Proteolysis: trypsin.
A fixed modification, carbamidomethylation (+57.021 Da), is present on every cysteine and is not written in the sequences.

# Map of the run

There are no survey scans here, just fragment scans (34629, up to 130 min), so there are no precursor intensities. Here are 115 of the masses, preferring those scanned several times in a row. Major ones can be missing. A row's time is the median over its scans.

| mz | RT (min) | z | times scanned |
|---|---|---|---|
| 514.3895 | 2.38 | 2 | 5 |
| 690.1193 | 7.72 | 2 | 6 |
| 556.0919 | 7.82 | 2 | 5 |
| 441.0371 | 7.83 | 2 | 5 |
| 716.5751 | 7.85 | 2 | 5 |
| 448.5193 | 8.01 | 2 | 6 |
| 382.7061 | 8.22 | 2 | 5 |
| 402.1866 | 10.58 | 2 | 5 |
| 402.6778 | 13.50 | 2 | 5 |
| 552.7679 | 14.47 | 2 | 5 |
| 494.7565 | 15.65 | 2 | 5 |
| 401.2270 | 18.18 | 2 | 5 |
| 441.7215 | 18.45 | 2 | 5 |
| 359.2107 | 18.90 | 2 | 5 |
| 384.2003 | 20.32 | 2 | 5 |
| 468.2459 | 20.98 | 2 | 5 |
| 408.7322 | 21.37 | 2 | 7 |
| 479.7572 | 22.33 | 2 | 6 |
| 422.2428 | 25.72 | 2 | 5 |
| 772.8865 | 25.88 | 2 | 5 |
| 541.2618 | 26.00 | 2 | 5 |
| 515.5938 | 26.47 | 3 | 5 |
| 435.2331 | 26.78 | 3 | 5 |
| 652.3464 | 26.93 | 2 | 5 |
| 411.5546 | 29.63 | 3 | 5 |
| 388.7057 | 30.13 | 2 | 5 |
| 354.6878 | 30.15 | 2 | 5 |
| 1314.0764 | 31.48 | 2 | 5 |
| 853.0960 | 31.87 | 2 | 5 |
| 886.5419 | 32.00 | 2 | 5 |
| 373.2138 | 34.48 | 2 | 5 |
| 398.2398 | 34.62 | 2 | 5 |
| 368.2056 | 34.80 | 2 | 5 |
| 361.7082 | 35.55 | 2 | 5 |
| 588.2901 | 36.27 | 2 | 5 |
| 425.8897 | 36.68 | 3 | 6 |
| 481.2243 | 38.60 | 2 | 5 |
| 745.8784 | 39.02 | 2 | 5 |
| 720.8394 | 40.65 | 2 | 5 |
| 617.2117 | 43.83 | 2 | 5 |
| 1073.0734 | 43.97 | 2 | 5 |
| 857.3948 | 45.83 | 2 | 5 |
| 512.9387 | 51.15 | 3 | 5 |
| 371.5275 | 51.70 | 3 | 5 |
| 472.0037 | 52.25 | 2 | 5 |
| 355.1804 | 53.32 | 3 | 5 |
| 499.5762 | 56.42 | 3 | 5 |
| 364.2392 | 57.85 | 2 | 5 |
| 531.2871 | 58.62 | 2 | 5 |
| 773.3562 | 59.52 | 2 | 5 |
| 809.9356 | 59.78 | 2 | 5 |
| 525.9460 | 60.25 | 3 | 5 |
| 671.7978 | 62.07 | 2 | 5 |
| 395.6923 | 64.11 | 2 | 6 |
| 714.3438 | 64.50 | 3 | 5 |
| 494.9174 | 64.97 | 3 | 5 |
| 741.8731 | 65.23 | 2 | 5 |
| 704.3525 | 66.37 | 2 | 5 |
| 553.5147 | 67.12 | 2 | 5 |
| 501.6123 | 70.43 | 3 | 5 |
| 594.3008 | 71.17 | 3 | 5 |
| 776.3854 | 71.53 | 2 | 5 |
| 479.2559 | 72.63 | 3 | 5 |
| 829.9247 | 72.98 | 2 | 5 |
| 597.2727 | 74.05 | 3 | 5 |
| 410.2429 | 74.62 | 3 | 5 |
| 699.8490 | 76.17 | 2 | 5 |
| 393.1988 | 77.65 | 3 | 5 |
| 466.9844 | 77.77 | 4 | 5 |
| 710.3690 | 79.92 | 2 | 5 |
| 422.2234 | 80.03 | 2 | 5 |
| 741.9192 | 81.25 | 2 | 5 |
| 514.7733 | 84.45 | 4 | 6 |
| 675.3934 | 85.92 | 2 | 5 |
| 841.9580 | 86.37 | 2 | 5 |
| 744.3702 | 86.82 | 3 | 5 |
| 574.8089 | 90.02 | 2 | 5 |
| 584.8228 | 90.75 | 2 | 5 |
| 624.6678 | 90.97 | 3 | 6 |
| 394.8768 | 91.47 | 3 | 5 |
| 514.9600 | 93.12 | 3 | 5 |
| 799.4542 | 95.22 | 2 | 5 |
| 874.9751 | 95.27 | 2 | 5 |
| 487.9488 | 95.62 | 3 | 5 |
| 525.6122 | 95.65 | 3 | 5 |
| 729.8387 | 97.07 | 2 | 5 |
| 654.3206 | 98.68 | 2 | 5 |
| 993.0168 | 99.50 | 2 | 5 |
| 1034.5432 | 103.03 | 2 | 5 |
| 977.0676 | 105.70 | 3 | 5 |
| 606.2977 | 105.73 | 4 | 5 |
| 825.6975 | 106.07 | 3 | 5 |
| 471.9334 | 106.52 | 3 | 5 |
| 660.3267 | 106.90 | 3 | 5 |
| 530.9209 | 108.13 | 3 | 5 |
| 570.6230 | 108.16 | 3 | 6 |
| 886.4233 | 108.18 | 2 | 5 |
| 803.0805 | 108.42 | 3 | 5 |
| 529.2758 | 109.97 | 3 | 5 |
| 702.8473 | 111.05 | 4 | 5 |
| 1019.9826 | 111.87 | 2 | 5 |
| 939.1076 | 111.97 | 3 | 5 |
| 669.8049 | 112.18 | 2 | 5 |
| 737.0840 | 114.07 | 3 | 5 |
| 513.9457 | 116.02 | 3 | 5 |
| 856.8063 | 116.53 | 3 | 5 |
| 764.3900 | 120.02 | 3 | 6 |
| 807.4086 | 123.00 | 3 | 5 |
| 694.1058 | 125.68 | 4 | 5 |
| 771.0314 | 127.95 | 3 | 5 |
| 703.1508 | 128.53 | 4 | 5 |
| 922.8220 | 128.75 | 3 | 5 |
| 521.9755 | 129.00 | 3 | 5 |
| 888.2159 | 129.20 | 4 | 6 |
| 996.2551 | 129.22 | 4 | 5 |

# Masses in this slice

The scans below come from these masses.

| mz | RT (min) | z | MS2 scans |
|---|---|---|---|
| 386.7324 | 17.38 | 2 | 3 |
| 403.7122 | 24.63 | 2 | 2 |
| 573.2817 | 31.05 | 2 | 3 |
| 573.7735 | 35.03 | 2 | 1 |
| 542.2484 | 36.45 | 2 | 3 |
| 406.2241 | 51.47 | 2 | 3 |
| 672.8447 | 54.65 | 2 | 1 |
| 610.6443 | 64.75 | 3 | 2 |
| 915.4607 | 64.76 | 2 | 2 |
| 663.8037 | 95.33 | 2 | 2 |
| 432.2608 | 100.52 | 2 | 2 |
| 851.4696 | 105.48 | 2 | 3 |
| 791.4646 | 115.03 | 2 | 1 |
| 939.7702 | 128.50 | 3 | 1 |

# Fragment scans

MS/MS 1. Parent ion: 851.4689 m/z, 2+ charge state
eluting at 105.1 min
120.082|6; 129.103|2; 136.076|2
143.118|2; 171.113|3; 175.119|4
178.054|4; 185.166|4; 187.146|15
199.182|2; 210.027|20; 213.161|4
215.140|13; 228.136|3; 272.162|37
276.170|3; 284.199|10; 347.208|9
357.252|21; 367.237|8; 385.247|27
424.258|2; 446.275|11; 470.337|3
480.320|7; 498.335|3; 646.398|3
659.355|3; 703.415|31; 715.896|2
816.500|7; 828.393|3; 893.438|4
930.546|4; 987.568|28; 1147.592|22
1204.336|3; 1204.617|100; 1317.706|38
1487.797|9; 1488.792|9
Fragment assignments: y1 +R = 175.12, y2 +T = 276.17, y3 +A = 347.21, y4 +V = 446.28, y6 +SI = 646.40, y7 +G = 703.42, y8 +I = 816.50, y9 +N = 930.55, y10 +G = 987.57, y11 +C = 1147.59, y12 +G = 1204.62, y13 +I = 1317.71, y13^2 = 659.36, y14^2 +L = 715.90, y15 +G = 1487.80, b2 +TL = 215.14, b3 +G = 272.16, b4 +L = 385.25, b5 +I = 498.34, b4-H2O = 367.24, b5-H2O = 480.32, a2 = 187.15, a4 = 357.25, a5 = 470.34, int(LG-CO) = 143.12, int(LG) = 171.11, int(IV-CO) = 185.17, int(IV) = 213.16, int(NI) = 228.14, int(LGL) = 284.20, y15+i = 1488.79
Putative IDs:
1. TLGLIGCGNIGSIVATR [almost certain]

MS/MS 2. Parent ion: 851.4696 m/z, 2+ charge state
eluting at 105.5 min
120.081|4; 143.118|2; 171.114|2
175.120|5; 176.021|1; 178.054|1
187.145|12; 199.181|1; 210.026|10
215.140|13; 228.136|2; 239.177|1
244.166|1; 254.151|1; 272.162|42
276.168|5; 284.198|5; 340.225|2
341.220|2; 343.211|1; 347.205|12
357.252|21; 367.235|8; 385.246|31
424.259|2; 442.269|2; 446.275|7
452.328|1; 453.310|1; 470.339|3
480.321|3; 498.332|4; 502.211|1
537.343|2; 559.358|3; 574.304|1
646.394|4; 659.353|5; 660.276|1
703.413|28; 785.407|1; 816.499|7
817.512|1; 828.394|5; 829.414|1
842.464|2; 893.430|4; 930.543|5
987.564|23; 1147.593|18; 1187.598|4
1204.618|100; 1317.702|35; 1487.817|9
The same precursor as scan 1 and at about the same time. Shared peaks include scan 1's y8, y9, y10, y11, y12, y13, y13^2 and y15.
Fragment assignments: y1 +R = 175.12, y2 +T = 276.17, y3 +A = 347.21, y4 +V = 446.28, y5 +I = 559.36, y6 +S = 646.39, y7 +G = 703.41, y8 +I = 816.50, y9 +N = 930.54, y10 +G = 987.56, y11 +C = 1147.59, y11^2 = 574.30, y12 +G = 1204.62, y13 +I = 1317.70, y13^2 = 659.35, y15 +GL = 1487.82, b2 +TL = 215.14, b3 +G = 272.16, b4 +L = 385.25, b5 +I = 498.33, y12-NH3 = 1187.60, b3-H2O = 254.15, b4-H2O = 367.24, b5-H2O = 480.32, b6-H2O = 537.34, a2 = 187.15, a3 = 244.17, a4 = 357.25, a5 = 470.34, precursor-H2O^2 = 842.46, int(LG-CO) = 143.12, int(LG) = 171.11, int(NI) = 228.14, int(LGL) = 284.20, int(GLIG) = 341.22
Putative IDs:
1. TLGLIGCGNIGSIVATR [almost certain]

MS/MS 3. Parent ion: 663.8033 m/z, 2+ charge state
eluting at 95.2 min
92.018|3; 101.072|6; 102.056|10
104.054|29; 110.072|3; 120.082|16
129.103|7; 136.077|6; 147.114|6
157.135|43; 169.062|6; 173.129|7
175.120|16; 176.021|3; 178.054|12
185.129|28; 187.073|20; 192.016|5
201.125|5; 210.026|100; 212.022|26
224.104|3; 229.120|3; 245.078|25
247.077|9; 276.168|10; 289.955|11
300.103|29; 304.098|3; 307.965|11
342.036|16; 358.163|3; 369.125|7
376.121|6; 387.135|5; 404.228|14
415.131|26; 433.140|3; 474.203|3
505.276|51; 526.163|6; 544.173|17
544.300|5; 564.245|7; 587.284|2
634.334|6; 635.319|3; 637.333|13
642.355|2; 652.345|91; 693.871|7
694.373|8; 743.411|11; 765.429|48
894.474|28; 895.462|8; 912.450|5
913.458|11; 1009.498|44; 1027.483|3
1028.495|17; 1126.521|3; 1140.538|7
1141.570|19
Fragment assignments: y1 +R = 175.12, y2 +T = 276.17, y3 +Q = 404.23, y4 +T = 505.28, y5 +F = 652.35, y6 +L = 765.43, y7 +E = 894.47, y8 +D = 1009.50, y9 +M = 1140.54, b2 +EG = 187.07, b4 +MD = 433.14, y5-H2O = 634.33, y5-NH3 = 635.32, b2-H2O = 169.06, b3-H2O = 300.10, b4-H2O = 415.13, b5-H2O = 544.17, a1 = 102.06, int(DE) = 245.08, int(MD) = 247.08, int(GMD) = 304.10, int(DEL) = 358.16, int(MDE) = 376.12, immonium Q = 101.07, immonium M = 104.05, immonium F = 120.08
Putative IDs:
1. EGMDELFTQTR [almost certain]

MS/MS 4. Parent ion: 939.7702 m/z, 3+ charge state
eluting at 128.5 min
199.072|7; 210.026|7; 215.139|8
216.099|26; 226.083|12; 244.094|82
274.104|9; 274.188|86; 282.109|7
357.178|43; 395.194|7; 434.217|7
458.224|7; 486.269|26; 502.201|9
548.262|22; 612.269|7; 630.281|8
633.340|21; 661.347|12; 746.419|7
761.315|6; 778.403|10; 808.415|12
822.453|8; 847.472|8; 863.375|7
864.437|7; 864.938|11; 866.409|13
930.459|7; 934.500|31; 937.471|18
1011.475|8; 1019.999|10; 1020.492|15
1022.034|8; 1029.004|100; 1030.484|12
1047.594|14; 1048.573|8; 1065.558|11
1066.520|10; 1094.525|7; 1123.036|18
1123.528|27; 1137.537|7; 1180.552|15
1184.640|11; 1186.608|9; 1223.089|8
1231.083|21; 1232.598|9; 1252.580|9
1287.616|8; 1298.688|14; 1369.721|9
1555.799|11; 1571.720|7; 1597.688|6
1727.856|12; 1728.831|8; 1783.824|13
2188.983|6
Fragment assignments: y2 +VR = 274.19, y4 +PD = 486.27, y5 +F = 633.34, y6 +L = 746.42, y7 +T = 847.47, y8 +S = 934.50, y9 +L = 1047.59, y10 +H = 1184.64, y11 +N = 1298.69, y12 +A = 1369.72, y13 +W = 1555.80, y13^2 = 778.40, y15 +GD = 1727.86, y15^2 = 864.44, y18^2 +PTM = 1029.00, y19^2 +M = 1094.53, y20^2 +G = 1123.04, y21^2 +D = 1180.55, y22^2 +T = 1231.08, y23^2 +I = 1287.62, b2 +NE = 244.09, b3 +I = 357.18, b4 +T = 458.22, b6 +DG = 630.28, b7 +M = 761.32, y18-H2O^2 = 1020.00, y18-NH3^2 = 1020.49, b2-H2O = 226.08, b6-H2O = 612.27, a2 = 216.10, int(IT) = 215.14, int(TDG) = 274.10, int(PTMGD) = 502.20, y15^2+i = 864.94, y20^2+i = 1123.53
Putative IDs:
1. NEITDGMPTMGDWANHLSTLFPDVR [almost certain]

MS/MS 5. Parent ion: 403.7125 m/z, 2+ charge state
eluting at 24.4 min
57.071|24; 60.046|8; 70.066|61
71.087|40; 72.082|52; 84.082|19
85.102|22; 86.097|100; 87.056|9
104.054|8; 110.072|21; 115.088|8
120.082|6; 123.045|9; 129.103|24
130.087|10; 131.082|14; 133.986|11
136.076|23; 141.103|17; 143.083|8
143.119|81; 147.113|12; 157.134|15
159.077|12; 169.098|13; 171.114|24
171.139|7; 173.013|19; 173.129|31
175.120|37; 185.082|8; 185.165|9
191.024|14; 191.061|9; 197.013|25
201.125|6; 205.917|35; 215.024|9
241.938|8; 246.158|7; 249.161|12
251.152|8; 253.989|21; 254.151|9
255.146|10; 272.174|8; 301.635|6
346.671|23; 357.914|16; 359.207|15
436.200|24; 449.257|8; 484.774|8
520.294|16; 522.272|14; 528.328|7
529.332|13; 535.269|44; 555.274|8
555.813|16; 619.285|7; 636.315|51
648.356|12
Fragment assignments: y1 +R = 175.12, y2 +P = 272.17, y3 +S = 359.21, y4 +Y = 522.27, y5 +N = 636.32, b2 +AV = 171.11, y2-NH3 = 255.15, y5-NH3 = 619.29, a2 = 143.12, immonium S = 60.05, immonium P = 70.07, immonium V = 72.08, immonium N = 87.06, immonium Y = 136.08
Putative IDs:
1. AVNYSPR [almost certain]

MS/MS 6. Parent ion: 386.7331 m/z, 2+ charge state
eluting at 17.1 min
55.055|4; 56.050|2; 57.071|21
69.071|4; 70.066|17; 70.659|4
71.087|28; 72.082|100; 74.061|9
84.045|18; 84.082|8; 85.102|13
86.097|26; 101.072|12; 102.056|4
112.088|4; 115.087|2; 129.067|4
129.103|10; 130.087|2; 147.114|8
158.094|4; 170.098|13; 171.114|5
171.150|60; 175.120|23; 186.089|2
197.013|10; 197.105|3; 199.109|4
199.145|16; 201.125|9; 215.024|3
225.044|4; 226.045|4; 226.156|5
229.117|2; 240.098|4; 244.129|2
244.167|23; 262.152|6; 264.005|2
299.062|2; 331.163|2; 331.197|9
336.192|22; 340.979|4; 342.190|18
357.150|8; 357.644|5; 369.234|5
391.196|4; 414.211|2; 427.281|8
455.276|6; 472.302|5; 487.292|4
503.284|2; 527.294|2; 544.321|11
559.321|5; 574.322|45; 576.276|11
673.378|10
Fragment assignments: y1 +K = 147.11, y2 +P = 244.17, y3 +S = 331.20, y5 +GV = 487.29, y6 +S = 574.32, b2 +VV = 199.15, y1-H2O = 129.10, y1-NH3 = 130.09, y2-H2O = 226.16, a2 = 171.15, int(VSG) = 244.13, int(SGVS) = 331.16, immonium P = 70.07, immonium V = 72.08, immonium K-NH3 = 84.08
Putative IDs:
1. VVSGVSPK [almost certain]

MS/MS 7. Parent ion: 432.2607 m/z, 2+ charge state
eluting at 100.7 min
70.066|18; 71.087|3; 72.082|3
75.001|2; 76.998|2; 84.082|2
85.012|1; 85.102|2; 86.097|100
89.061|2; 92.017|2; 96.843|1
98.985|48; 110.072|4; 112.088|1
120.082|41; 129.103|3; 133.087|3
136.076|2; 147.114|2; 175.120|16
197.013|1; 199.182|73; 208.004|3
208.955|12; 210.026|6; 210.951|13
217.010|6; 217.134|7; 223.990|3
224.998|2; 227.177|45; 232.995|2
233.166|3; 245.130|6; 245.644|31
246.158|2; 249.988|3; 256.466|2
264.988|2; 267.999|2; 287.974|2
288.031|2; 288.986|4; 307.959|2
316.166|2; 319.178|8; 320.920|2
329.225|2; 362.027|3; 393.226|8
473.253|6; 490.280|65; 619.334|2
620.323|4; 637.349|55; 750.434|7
Fragment assignments: y1 +R = 175.12, y2 +A = 246.16, y3 +F = 393.23, y4 +P = 490.28, y4^2 = 245.64, y5 +F = 637.35, y5^2 = 319.18, y6 +L = 750.43, b2 +LL = 227.18, y4-NH3 = 473.25, y5-NH3 = 620.32, a2 = 199.18, int(FP-CO) = 217.13, int(FP) = 245.13, int(PFA) = 316.17, immonium P = 70.07, immonium L/I = 86.10, immonium R-NH3 = 112.09, immonium F = 120.08
Putative IDs:
1. LLFPFAR [almost certain]

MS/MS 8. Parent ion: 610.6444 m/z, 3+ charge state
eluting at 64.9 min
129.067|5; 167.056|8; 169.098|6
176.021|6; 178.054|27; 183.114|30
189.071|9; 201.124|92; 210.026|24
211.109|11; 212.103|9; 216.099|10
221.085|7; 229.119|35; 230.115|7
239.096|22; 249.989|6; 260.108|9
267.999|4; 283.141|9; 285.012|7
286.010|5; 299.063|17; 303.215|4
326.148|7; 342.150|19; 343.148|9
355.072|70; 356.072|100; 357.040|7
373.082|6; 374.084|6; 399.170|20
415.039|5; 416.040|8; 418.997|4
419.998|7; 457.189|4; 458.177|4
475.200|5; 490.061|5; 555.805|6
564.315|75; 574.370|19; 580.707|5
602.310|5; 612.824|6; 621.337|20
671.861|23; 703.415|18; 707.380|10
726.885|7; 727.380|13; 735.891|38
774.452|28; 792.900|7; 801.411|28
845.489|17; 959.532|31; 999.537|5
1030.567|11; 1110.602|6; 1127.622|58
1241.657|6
Fragment assignments: y2 +RK = 303.22, y5 +GTI = 574.37, y6 +E = 703.42, y7 +A = 774.45, y8 +A = 845.49, y9 +N = 959.53, y10 +A = 1030.57, y11 +P = 1127.62, y11^2 = 564.32, y12 +N = 1241.66, y12^2 = 621.34, y13^2 +T = 671.86, y14^2 +A = 707.38, y15^2 +G = 735.89, y16^2 +M = 801.41, b2 +EV = 229.12, y11-NH3 = 1110.60, y11-NH3^2 = 555.81, y12-NH3^2 = 612.82, y15-H2O^2 = 726.89, y15-NH3^2 = 727.38, y16-NH3^2 = 792.90, b2-H2O = 211.11, b3-H2O = 342.15, b4-H2O = 399.17, a2 = 201.12, int(GA) = 129.07, int(PA) = 169.10, int(MG) = 189.07, int(NP) = 212.10, int(TN) = 216.10, int(GAT) = 230.12, int(MGA) = 260.11, int(NPA) = 283.14
Putative IDs:
1. EVMGATNPANAAEGTIRK [almost certain]

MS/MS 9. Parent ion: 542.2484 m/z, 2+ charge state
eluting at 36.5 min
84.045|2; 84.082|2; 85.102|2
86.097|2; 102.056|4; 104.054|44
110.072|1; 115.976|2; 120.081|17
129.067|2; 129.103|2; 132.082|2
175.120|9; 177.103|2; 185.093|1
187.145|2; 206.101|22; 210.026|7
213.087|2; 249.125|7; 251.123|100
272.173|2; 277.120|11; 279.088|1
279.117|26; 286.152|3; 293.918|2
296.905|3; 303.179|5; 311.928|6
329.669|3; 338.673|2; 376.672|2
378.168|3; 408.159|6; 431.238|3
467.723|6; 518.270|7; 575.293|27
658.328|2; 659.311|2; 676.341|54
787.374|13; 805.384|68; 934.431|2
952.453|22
Fragment assignments: y1 +R = 175.12, y2 +Q = 303.18, y3 +Q = 431.24, y4 +S = 518.27, y5 +G = 575.29, y6 +T = 676.34, y6^2 = 338.67, y7 +E = 805.38, y8 +F = 952.45, b2 +MF = 279.12, b3 +E = 408.16, y2-NH3 = 286.15, y6-H2O = 658.33, y6-NH3 = 659.31, y6-H2O^2 = 329.67, y7-H2O = 787.37, y8-H2O^2 = 467.72, a2 = 251.12, int(FE-CO) = 249.13, int(FE) = 277.12, int(FET) = 378.17, immonium E-H2O = 84.05, immonium E = 102.06, immonium M = 104.05, immonium F = 120.08
Putative IDs:
1. MFETGSQQR [almost certain]

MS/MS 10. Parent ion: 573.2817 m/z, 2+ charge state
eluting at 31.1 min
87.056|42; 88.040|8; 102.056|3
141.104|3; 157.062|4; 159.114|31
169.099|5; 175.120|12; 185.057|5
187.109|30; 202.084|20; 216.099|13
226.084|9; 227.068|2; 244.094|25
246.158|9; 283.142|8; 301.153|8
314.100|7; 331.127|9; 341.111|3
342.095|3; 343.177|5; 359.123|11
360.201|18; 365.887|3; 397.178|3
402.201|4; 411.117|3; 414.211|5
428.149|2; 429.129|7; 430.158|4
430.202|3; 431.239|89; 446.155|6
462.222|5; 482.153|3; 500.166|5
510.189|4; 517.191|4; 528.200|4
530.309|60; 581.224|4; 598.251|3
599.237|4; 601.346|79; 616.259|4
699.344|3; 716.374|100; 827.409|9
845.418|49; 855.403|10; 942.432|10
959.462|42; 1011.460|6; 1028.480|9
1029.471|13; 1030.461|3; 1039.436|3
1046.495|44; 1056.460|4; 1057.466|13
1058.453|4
Fragment assignments: y1 +R = 175.12, y2 +A = 246.16, y3 +N = 360.20, y4 +A = 431.24, y5 +V = 530.31, y6 +A = 601.35, y7 +D = 716.37, y8 +E = 845.42, y9 +N = 959.46, y10 +S = 1046.50, b2 +VS = 187.11, b3 +N = 301.15, b6 +EDA = 616.26, y3-NH3 = 343.18, y4-NH3 = 414.21, y7-NH3 = 699.34, y8-H2O = 827.41, y9-NH3 = 942.43, y10-H2O = 1028.48, y10-NH3 = 1029.47, b2-H2O = 169.10, b3-H2O = 283.14, b5-NH3 = 528.20, b6-H2O = 598.25, b6-NH3 = 599.24, a2 = 159.11, int(SN) = 202.08, int(NE-CO) = 216.10, int(NE-H2O) = 226.08, int(NE) = 244.09, int(SNE) = 331.13, int(NED-H2O) = 341.11, int(NED) = 359.12, int(NEDA) = 430.16, int(SNED) = 446.16, immonium N = 87.06, immonium D = 88.04, immonium E = 102.06
Putative IDs:
1. VSNEDAVANAR [almost certain]

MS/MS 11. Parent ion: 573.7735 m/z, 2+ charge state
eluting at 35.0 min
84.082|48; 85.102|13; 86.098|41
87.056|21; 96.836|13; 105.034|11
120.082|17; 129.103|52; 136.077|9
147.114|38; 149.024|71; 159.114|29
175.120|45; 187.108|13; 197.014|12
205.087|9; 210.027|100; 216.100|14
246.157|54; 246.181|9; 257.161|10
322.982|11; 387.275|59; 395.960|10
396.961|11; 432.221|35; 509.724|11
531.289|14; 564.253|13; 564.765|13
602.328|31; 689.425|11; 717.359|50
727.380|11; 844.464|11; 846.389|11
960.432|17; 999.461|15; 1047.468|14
Compared with scan 10, this peptide measures about 0.98 Da heavier. Shared peaks include that scan's b2, y1 and y2. Shifted by that mass: that scan's y4 to 432.22, y5 to 531.29, y6 to 602.33, y7 to 717.36, y8 to 846.39.
Fragment assignments: y1 +R = 175.12, y2 +A = 246.16, y4 +AN[Deamidated] = 432.22, y5 +V = 531.29, y6 +A = 602.33, y7 +D = 717.36, y8 +E = 846.39, y9 +N = 960.43, y10 +S = 1047.47, b2 +VS = 187.11, a2 = 159.11, precursor-H2O^2 = 564.77, immonium N = 87.06
Putative IDs:
1. VSNEDAVAN[Deamidated]AR [almost certain]

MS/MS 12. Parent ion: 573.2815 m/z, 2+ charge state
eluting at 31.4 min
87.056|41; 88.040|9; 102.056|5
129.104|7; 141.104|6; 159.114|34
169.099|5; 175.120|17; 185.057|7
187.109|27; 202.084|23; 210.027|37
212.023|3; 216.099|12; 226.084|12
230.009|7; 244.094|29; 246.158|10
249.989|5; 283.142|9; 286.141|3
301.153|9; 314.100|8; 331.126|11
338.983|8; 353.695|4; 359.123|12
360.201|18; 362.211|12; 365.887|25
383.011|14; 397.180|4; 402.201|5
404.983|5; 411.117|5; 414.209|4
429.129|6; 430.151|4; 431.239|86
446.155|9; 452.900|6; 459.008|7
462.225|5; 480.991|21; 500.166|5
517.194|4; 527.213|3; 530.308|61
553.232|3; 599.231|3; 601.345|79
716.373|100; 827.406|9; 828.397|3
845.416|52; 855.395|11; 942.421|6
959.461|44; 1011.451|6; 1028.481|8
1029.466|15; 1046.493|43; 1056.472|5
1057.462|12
Same precursor as scan 10 and at about the same time. The peaks in common include that scan's y3, y4, y5, y6, y7, y8, y9 and y10.
Fragment assignments: y1 +R = 175.12, y2 +A = 246.16, y3 +N = 360.20, y4 +A = 431.24, y5 +V = 530.31, y6 +A = 601.35, y7 +D = 716.37, y8 +E = 845.42, y9 +N = 959.46, y10 +S = 1046.49, b2 +VS = 187.11, b3 +N = 301.15, y4-NH3 = 414.21, y8-H2O = 827.41, y8-NH3 = 828.40, y10-H2O = 1028.48, y10-NH3 = 1029.47, b2-H2O = 169.10, b3-H2O = 283.14, b5-H2O = 527.21, b6-NH3 = 599.23, a2 = 159.11, int(SN) = 202.08, int(NE-CO) = 216.10, int(NE-H2O) = 226.08, int(NE) = 244.09, int(DAV) = 286.14, int(SNE) = 331.13, int(NED) = 359.12, int(SNED) = 446.16, immonium N = 87.06, immonium D = 88.04, immonium E = 102.06
Putative IDs:
1. VSNEDAVANAR [almost certain]

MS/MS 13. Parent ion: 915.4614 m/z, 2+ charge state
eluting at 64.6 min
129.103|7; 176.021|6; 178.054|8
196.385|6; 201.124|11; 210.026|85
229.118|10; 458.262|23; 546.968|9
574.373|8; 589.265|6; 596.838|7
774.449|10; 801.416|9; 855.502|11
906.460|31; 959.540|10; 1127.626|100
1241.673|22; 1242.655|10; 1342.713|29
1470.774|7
The same neutral mass as scan 8, in a different charge state and at about the same time. Recurring here: scan 8's b2, y5, y7, y9, y11, y12 and y16^2.
Fragment assignments: y5 = 574.37, y7 +AE = 774.45, y9 +NA = 959.54, y11 +PA = 1127.63, y12 +N = 1241.67, y13 +T = 1342.71, y15 +GA = 1470.77, y16^2 +M = 801.42, b2 +EV = 229.12, b6 = 589.27, y1-H2O = 129.10, a2 = 201.12, precursor-H2O^2 = 906.46
Putative IDs:
1. EVMGATNPANAAEGTIRK [highly likely]

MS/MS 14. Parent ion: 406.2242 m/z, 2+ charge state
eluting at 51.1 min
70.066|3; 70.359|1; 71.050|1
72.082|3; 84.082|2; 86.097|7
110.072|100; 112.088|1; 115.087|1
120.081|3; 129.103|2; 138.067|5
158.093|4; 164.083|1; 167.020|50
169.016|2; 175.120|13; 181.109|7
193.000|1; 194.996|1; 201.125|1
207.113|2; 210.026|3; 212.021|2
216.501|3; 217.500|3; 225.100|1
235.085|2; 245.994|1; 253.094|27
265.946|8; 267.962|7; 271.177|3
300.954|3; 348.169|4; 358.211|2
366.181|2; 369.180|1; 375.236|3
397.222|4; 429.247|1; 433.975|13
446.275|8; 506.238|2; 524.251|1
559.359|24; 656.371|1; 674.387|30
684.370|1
Fragment assignments: y1 +R = 175.12, y3 +SL = 375.24, y4 +A = 446.28, y5 +L = 559.36, y6 +D = 674.39, b2 +HD = 253.09, b3 +L = 366.18, b5 +AS = 524.25, y1-NH3 = 158.09, y2-NH3 = 271.18, y3-NH3 = 358.21, y4-NH3 = 429.25, y6-H2O = 656.37, b2-H2O = 235.09, b3-H2O = 348.17, b5-H2O = 506.24, a2 = 225.10, precursor-H2O^2 = 397.22, int(SL) = 201.13, immonium L/I = 86.10, immonium H = 110.07, immonium R-NH3 = 112.09
Putative IDs:
1. HDLASLR [highly likely]

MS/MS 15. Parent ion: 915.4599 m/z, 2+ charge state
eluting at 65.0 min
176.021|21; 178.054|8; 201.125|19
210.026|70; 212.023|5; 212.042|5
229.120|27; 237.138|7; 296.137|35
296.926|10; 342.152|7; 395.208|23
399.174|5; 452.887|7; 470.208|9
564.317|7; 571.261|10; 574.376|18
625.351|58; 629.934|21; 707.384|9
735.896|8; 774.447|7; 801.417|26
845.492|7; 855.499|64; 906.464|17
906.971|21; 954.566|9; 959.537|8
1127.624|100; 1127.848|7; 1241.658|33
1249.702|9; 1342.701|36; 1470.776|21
The same precursor as scan 13 and at about the same time. Shared peaks include that scan's y5, y7, y9, y11, y12, y13, y15 and y16^2.
Fragment assignments: y5 = 574.38, y7 +AE = 774.45, y8 +A = 845.49, y9 +N = 959.54, y11 +PA = 1127.62, y11^2 = 564.32, y12 +N = 1241.66, y13 +T = 1342.70, y14^2 +A = 707.38, y15 +G = 1470.78, y15^2 = 735.90, y16^2 +M = 801.42, b2 +EV = 229.12, b3-H2O = 342.15, b4-H2O = 399.17, b5-H2O = 470.21, b6-H2O = 571.26, a2 = 201.13, precursor-H2O^2 = 906.46, precursor-NH3^2 = 906.97
Putative IDs:
1. EVMGATNPANAAEGTIRK [almost certain]

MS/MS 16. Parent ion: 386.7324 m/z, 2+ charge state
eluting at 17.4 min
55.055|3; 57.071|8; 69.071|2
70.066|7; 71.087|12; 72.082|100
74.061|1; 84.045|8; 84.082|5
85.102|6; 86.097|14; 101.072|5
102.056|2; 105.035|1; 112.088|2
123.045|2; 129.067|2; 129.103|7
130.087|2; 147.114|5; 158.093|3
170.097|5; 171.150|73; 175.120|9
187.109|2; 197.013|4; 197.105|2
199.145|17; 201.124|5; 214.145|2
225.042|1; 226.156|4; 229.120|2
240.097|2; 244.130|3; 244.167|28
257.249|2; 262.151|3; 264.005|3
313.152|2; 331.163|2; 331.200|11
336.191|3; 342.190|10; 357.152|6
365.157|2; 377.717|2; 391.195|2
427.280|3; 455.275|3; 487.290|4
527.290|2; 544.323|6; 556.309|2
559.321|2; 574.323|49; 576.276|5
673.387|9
Same precursor as scan 6 and at about the same time. The peaks in common include scan 6's b2, y1, y2, y3, y5 and y6.
Fragment assignments: y1 +K = 147.11, y2 +P = 244.17, y3 +S = 331.20, y5 +GV = 487.29, y6 +S = 574.32, y7 +V = 673.39, b2 +VV = 199.15, y1-H2O = 129.10, y1-NH3 = 130.09, y2-H2O = 226.16, y6-H2O = 556.31, a2 = 171.15, int(VS) = 187.11, int(VSG) = 244.13, int(SGVS) = 331.16, immonium P = 70.07, immonium V = 72.08, immonium K-NH3 = 84.08
Putative IDs:
1. VVSGVSPK [almost certain]

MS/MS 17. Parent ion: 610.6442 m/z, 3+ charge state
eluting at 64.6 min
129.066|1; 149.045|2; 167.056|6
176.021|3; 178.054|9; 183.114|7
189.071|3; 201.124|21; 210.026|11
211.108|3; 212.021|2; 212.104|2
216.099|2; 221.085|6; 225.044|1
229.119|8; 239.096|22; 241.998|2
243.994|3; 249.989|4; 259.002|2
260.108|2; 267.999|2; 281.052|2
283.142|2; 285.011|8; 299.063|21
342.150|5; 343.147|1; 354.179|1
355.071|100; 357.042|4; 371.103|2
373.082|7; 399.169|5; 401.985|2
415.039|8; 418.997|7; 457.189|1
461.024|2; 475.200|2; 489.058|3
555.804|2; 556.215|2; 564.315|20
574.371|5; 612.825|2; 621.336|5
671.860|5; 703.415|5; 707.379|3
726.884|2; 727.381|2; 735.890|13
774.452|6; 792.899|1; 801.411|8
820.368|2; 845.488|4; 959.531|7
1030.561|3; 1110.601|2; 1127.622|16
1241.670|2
The same precursor as scan 8 and at about the same time. Recurring here: scan 8's y11, y11^2, y12, y12^2, y13^2, y14^2, y15^2 and y16^2.
Fragment assignments: y5 = 574.37, y6 +E = 703.42, y7 +A = 774.45, y8 +A = 845.49, y9 +N = 959.53, y10 +A = 1030.56, y11 +P = 1127.62, y11^2 = 564.32, y12 +N = 1241.67, y12^2 = 621.34, y13^2 +T = 671.86, y14^2 +A = 707.38, y15^2 +G = 735.89, y16^2 +M = 801.41, b2 +EV = 229.12, y11-NH3 = 1110.60, y11-NH3^2 = 555.80, y12-NH3^2 = 612.83, y15-H2O^2 = 726.88, y15-NH3^2 = 727.38, y16-NH3^2 = 792.90, b2-H2O = 211.11, b3-H2O = 342.15, b4-H2O = 399.17, a2 = 201.12, int(MGA) = 260.11, int(NPA) = 283.14, int(PANA) = 354.18
Putative IDs:
1. EVMGATNPANAAEGTIRK [almost certain]

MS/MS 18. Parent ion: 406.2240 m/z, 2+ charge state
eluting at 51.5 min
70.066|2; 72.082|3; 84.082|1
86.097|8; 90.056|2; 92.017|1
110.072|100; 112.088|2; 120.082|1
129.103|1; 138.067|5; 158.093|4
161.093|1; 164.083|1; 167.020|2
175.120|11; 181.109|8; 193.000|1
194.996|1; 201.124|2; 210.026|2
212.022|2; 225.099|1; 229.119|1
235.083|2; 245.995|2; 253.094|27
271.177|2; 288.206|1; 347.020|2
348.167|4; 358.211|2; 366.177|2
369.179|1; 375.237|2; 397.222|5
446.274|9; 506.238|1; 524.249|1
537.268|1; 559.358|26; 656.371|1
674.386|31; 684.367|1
Same precursor as scan 14 and at about the same time. Shared peaks include that scan's b2, b3, b5, y1, y3, y4, y5 and y6.
Fragment assignments: y1 +R = 175.12, y2 +L = 288.21, y3 +S = 375.24, y4 +A = 446.27, y5 +L = 559.36, y6 +D = 674.39, b2 +HD = 253.09, b3 +L = 366.18, b5 +AS = 524.25, y1-NH3 = 158.09, y2-NH3 = 271.18, y3-NH3 = 358.21, y6-H2O = 656.37, b2-H2O = 235.08, b3-H2O = 348.17, b5-H2O = 506.24, a2 = 225.10, precursor-H2O^2 = 397.22, int(SL) = 201.12, int(DL) = 229.12, immonium L/I = 86.10, immonium H = 110.07, immonium R-NH3 = 112.09
Putative IDs:
1. HDLASLR [highly likely]

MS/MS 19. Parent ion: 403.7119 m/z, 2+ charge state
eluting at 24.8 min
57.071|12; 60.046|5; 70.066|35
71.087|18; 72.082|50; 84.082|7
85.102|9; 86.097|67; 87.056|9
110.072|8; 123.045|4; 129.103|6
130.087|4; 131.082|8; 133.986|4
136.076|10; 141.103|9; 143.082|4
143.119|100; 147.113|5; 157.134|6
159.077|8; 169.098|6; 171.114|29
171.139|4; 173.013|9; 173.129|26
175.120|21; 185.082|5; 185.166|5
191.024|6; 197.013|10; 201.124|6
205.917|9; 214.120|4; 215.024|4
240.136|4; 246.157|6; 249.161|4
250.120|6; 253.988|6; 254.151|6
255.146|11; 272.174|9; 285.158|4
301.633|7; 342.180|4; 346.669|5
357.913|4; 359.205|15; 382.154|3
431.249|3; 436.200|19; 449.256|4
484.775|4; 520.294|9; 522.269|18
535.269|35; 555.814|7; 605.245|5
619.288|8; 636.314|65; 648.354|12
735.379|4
Same precursor as scan 5 and at about the same time. Shared peaks include scan 5's b2, y1, y2, y3, y4 and y5.
Fragment assignments: y1 +R = 175.12, y2 +P = 272.17, y3 +S = 359.21, y4 +Y = 522.27, y5 +N = 636.31, y6 +V = 735.38, b2 +AV = 171.11, b3 +N = 285.16, y2-NH3 = 255.15, y3-NH3 = 342.18, y5-NH3 = 619.29, a2 = 143.12, int(VN) = 214.12, immonium S = 60.05, immonium P = 70.07, immonium V = 72.08, immonium N = 87.06, immonium Y = 136.08
Putative IDs:
1. AVNYSPR [almost certain]

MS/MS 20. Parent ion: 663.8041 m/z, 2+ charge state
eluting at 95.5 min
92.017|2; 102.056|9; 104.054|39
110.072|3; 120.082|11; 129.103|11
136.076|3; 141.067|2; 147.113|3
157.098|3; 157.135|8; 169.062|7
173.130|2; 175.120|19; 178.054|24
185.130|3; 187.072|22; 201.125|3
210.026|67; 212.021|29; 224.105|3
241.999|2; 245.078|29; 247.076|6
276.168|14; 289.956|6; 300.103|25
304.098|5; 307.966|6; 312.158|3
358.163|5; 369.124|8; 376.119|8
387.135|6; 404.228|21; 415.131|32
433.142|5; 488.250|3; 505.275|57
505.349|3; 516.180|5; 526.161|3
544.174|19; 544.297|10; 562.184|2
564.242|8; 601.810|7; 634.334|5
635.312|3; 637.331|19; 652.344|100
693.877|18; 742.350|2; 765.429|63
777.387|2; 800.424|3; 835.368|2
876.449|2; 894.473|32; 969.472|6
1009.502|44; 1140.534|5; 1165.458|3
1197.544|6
Same precursor as scan 3 and at about the same time. Recurring here: that scan's y2, y3, y4, y5, y6, y7, y8 and y9.
Fragment assignments: y1 +R = 175.12, y2 +T = 276.17, y3 +Q = 404.23, y4 +T = 505.28, y5 +F = 652.34, y6 +L = 765.43, y7 +E = 894.47, y8 +D = 1009.50, y9 +M = 1140.53, b2 +EG = 187.07, b4 +MD = 433.14, b5 +E = 562.18, y4-NH3 = 488.25, y5-H2O = 634.33, y5-NH3 = 635.31, b2-H2O = 169.06, b3-H2O = 300.10, b4-H2O = 415.13, b5-H2O = 544.17, a1 = 102.06, int(DE) = 245.08, int(MD) = 247.08, int(GMD) = 304.10, int(DEL) = 358.16, int(MDE) = 376.12, immonium M = 104.05, immonium F = 120.08
Putative IDs:
1. EGMDELFTQTR [almost certain]

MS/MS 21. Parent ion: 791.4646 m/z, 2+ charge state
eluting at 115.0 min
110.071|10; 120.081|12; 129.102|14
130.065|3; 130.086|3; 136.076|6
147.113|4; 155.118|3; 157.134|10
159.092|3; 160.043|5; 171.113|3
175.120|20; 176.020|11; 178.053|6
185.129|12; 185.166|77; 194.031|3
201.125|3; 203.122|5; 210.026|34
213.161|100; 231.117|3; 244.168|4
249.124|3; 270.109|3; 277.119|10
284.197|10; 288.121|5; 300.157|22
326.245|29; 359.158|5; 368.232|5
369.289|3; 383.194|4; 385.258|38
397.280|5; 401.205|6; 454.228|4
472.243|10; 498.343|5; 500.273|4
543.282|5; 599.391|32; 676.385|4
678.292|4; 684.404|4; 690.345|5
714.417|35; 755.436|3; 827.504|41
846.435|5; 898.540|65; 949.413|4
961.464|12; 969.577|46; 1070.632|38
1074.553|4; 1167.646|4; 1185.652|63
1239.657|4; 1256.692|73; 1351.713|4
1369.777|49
Fragment assignments: y1 +R = 175.12, y3 +PL = 385.26, y4 +L = 498.34, y5 +T = 599.39, y6 +D = 714.42, y7 +L = 827.50, y8 +A = 898.54, y9 +A = 969.58, y10 +T = 1070.63, y11 +D = 1185.65, y12 +A = 1256.69, y13 +L = 1369.78, b2 +LV = 213.16, b3 +L = 326.25, b4 +A = 397.28, b8 = 755.44, y3-NH3 = 368.23, y11-H2O = 1167.65, y12-NH3 = 1239.66, y13-H2O^2 = 676.39, a2 = 185.17, a4 = 369.29, int(LA-CO) = 157.13, int(LA) = 185.13, int(ADT-H2O) = 270.11, int(VLA) = 284.20, int(ADT) = 288.12, int(LAD) = 300.16, int(ADTA) = 359.16, int(LADT) = 401.21
Putative IDs:
1. LVLADTAALDTLPLR [almost certain]

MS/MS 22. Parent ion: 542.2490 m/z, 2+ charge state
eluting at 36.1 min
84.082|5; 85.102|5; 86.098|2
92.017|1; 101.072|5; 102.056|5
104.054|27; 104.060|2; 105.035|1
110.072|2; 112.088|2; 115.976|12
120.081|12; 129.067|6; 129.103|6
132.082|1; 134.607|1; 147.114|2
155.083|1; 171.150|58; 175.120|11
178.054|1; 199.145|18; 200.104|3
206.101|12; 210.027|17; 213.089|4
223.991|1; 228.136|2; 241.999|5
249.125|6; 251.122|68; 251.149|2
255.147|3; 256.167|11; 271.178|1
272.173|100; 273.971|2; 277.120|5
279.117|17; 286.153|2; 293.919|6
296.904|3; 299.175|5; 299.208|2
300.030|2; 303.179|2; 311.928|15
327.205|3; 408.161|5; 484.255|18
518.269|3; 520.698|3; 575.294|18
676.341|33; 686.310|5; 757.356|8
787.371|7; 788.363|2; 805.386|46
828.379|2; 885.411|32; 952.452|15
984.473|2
Same precursor as scan 9 and at about the same time. Shared peaks include that scan's b3, y1, y2, y4, y5, y6, y7 and y8.
Fragment assignments: y1 +R = 175.12, y2 +Q = 303.18, y4 +SQ = 518.27, y5 +G = 575.29, y6 +T = 676.34, y7 +E = 805.39, y8 +F = 952.45, b2 +MF = 279.12, b3 +E = 408.16, y2-NH3 = 286.15, y7-H2O = 787.37, y7-NH3 = 788.36, a2 = 251.12, immonium Q = 101.07, immonium E = 102.06, immonium M = 104.05, immonium R-NH3 = 112.09, immonium F = 120.08
Putative IDs:
1. MFETGSQQR [almost certain]
Apparently also in the isolation window: VVGAASDPDPR (2+, m/z 542.28): b2 = 199.15, b3 = 256.17, y2 = 272.17, b4 = 327.21, y4 = 484.26, y6 = 686.31, y7 = 757.36, y9 = 885.41

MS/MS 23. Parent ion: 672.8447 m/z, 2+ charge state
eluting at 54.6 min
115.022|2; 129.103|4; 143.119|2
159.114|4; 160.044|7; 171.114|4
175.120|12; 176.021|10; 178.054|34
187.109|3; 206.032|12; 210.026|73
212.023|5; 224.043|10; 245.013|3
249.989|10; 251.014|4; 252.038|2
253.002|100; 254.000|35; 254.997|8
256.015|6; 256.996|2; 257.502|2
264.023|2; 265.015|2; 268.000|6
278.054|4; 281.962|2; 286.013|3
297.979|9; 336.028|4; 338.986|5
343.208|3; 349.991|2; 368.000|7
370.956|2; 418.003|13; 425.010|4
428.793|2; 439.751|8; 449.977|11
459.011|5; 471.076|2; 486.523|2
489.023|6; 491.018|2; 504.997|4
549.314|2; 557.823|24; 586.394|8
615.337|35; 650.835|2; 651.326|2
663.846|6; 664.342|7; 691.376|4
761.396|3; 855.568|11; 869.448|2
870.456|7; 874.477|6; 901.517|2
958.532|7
Fragment assignments: y1 +R = 175.12, y6 = 691.38, y8 +PL = 901.52, y9 +G = 958.53, y10^2 +R = 557.82, y11^2 +D = 615.34, y10-NH3^2 = 549.31, precursor-H2O^2 = 663.85, precursor-NH3^2 = 664.34
Putative IDs:
1. DDRGPLTTNSIR [more likely than not]

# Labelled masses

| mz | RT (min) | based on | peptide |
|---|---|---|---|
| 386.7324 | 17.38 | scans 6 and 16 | VVSGVSPK |
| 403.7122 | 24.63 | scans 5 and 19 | AVNYSPR |
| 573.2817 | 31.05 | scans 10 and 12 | VSNEDAVANAR |
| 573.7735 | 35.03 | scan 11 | VSNEDAVAN[Deamidated]AR |
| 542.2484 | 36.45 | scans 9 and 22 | MFETGSQQR |
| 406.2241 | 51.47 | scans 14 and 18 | HDLASLR |
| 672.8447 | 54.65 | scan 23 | DDRGPLTTNSIR (uncertain) |
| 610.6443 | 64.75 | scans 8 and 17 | EVMGATNPANAAEGTIRK |
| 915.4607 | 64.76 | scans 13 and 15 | EVMGATNPANAAEGTIRK |
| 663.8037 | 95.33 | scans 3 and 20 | EGMDELFTQTR |
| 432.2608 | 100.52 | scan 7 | LLFPFAR |
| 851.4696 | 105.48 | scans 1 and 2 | TLGLIGCGNIGSIVATR |
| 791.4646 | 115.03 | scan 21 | LVLADTAALDTLPLR |
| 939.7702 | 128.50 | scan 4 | NEITDGMPTMGDWANHLSTLFPDVR |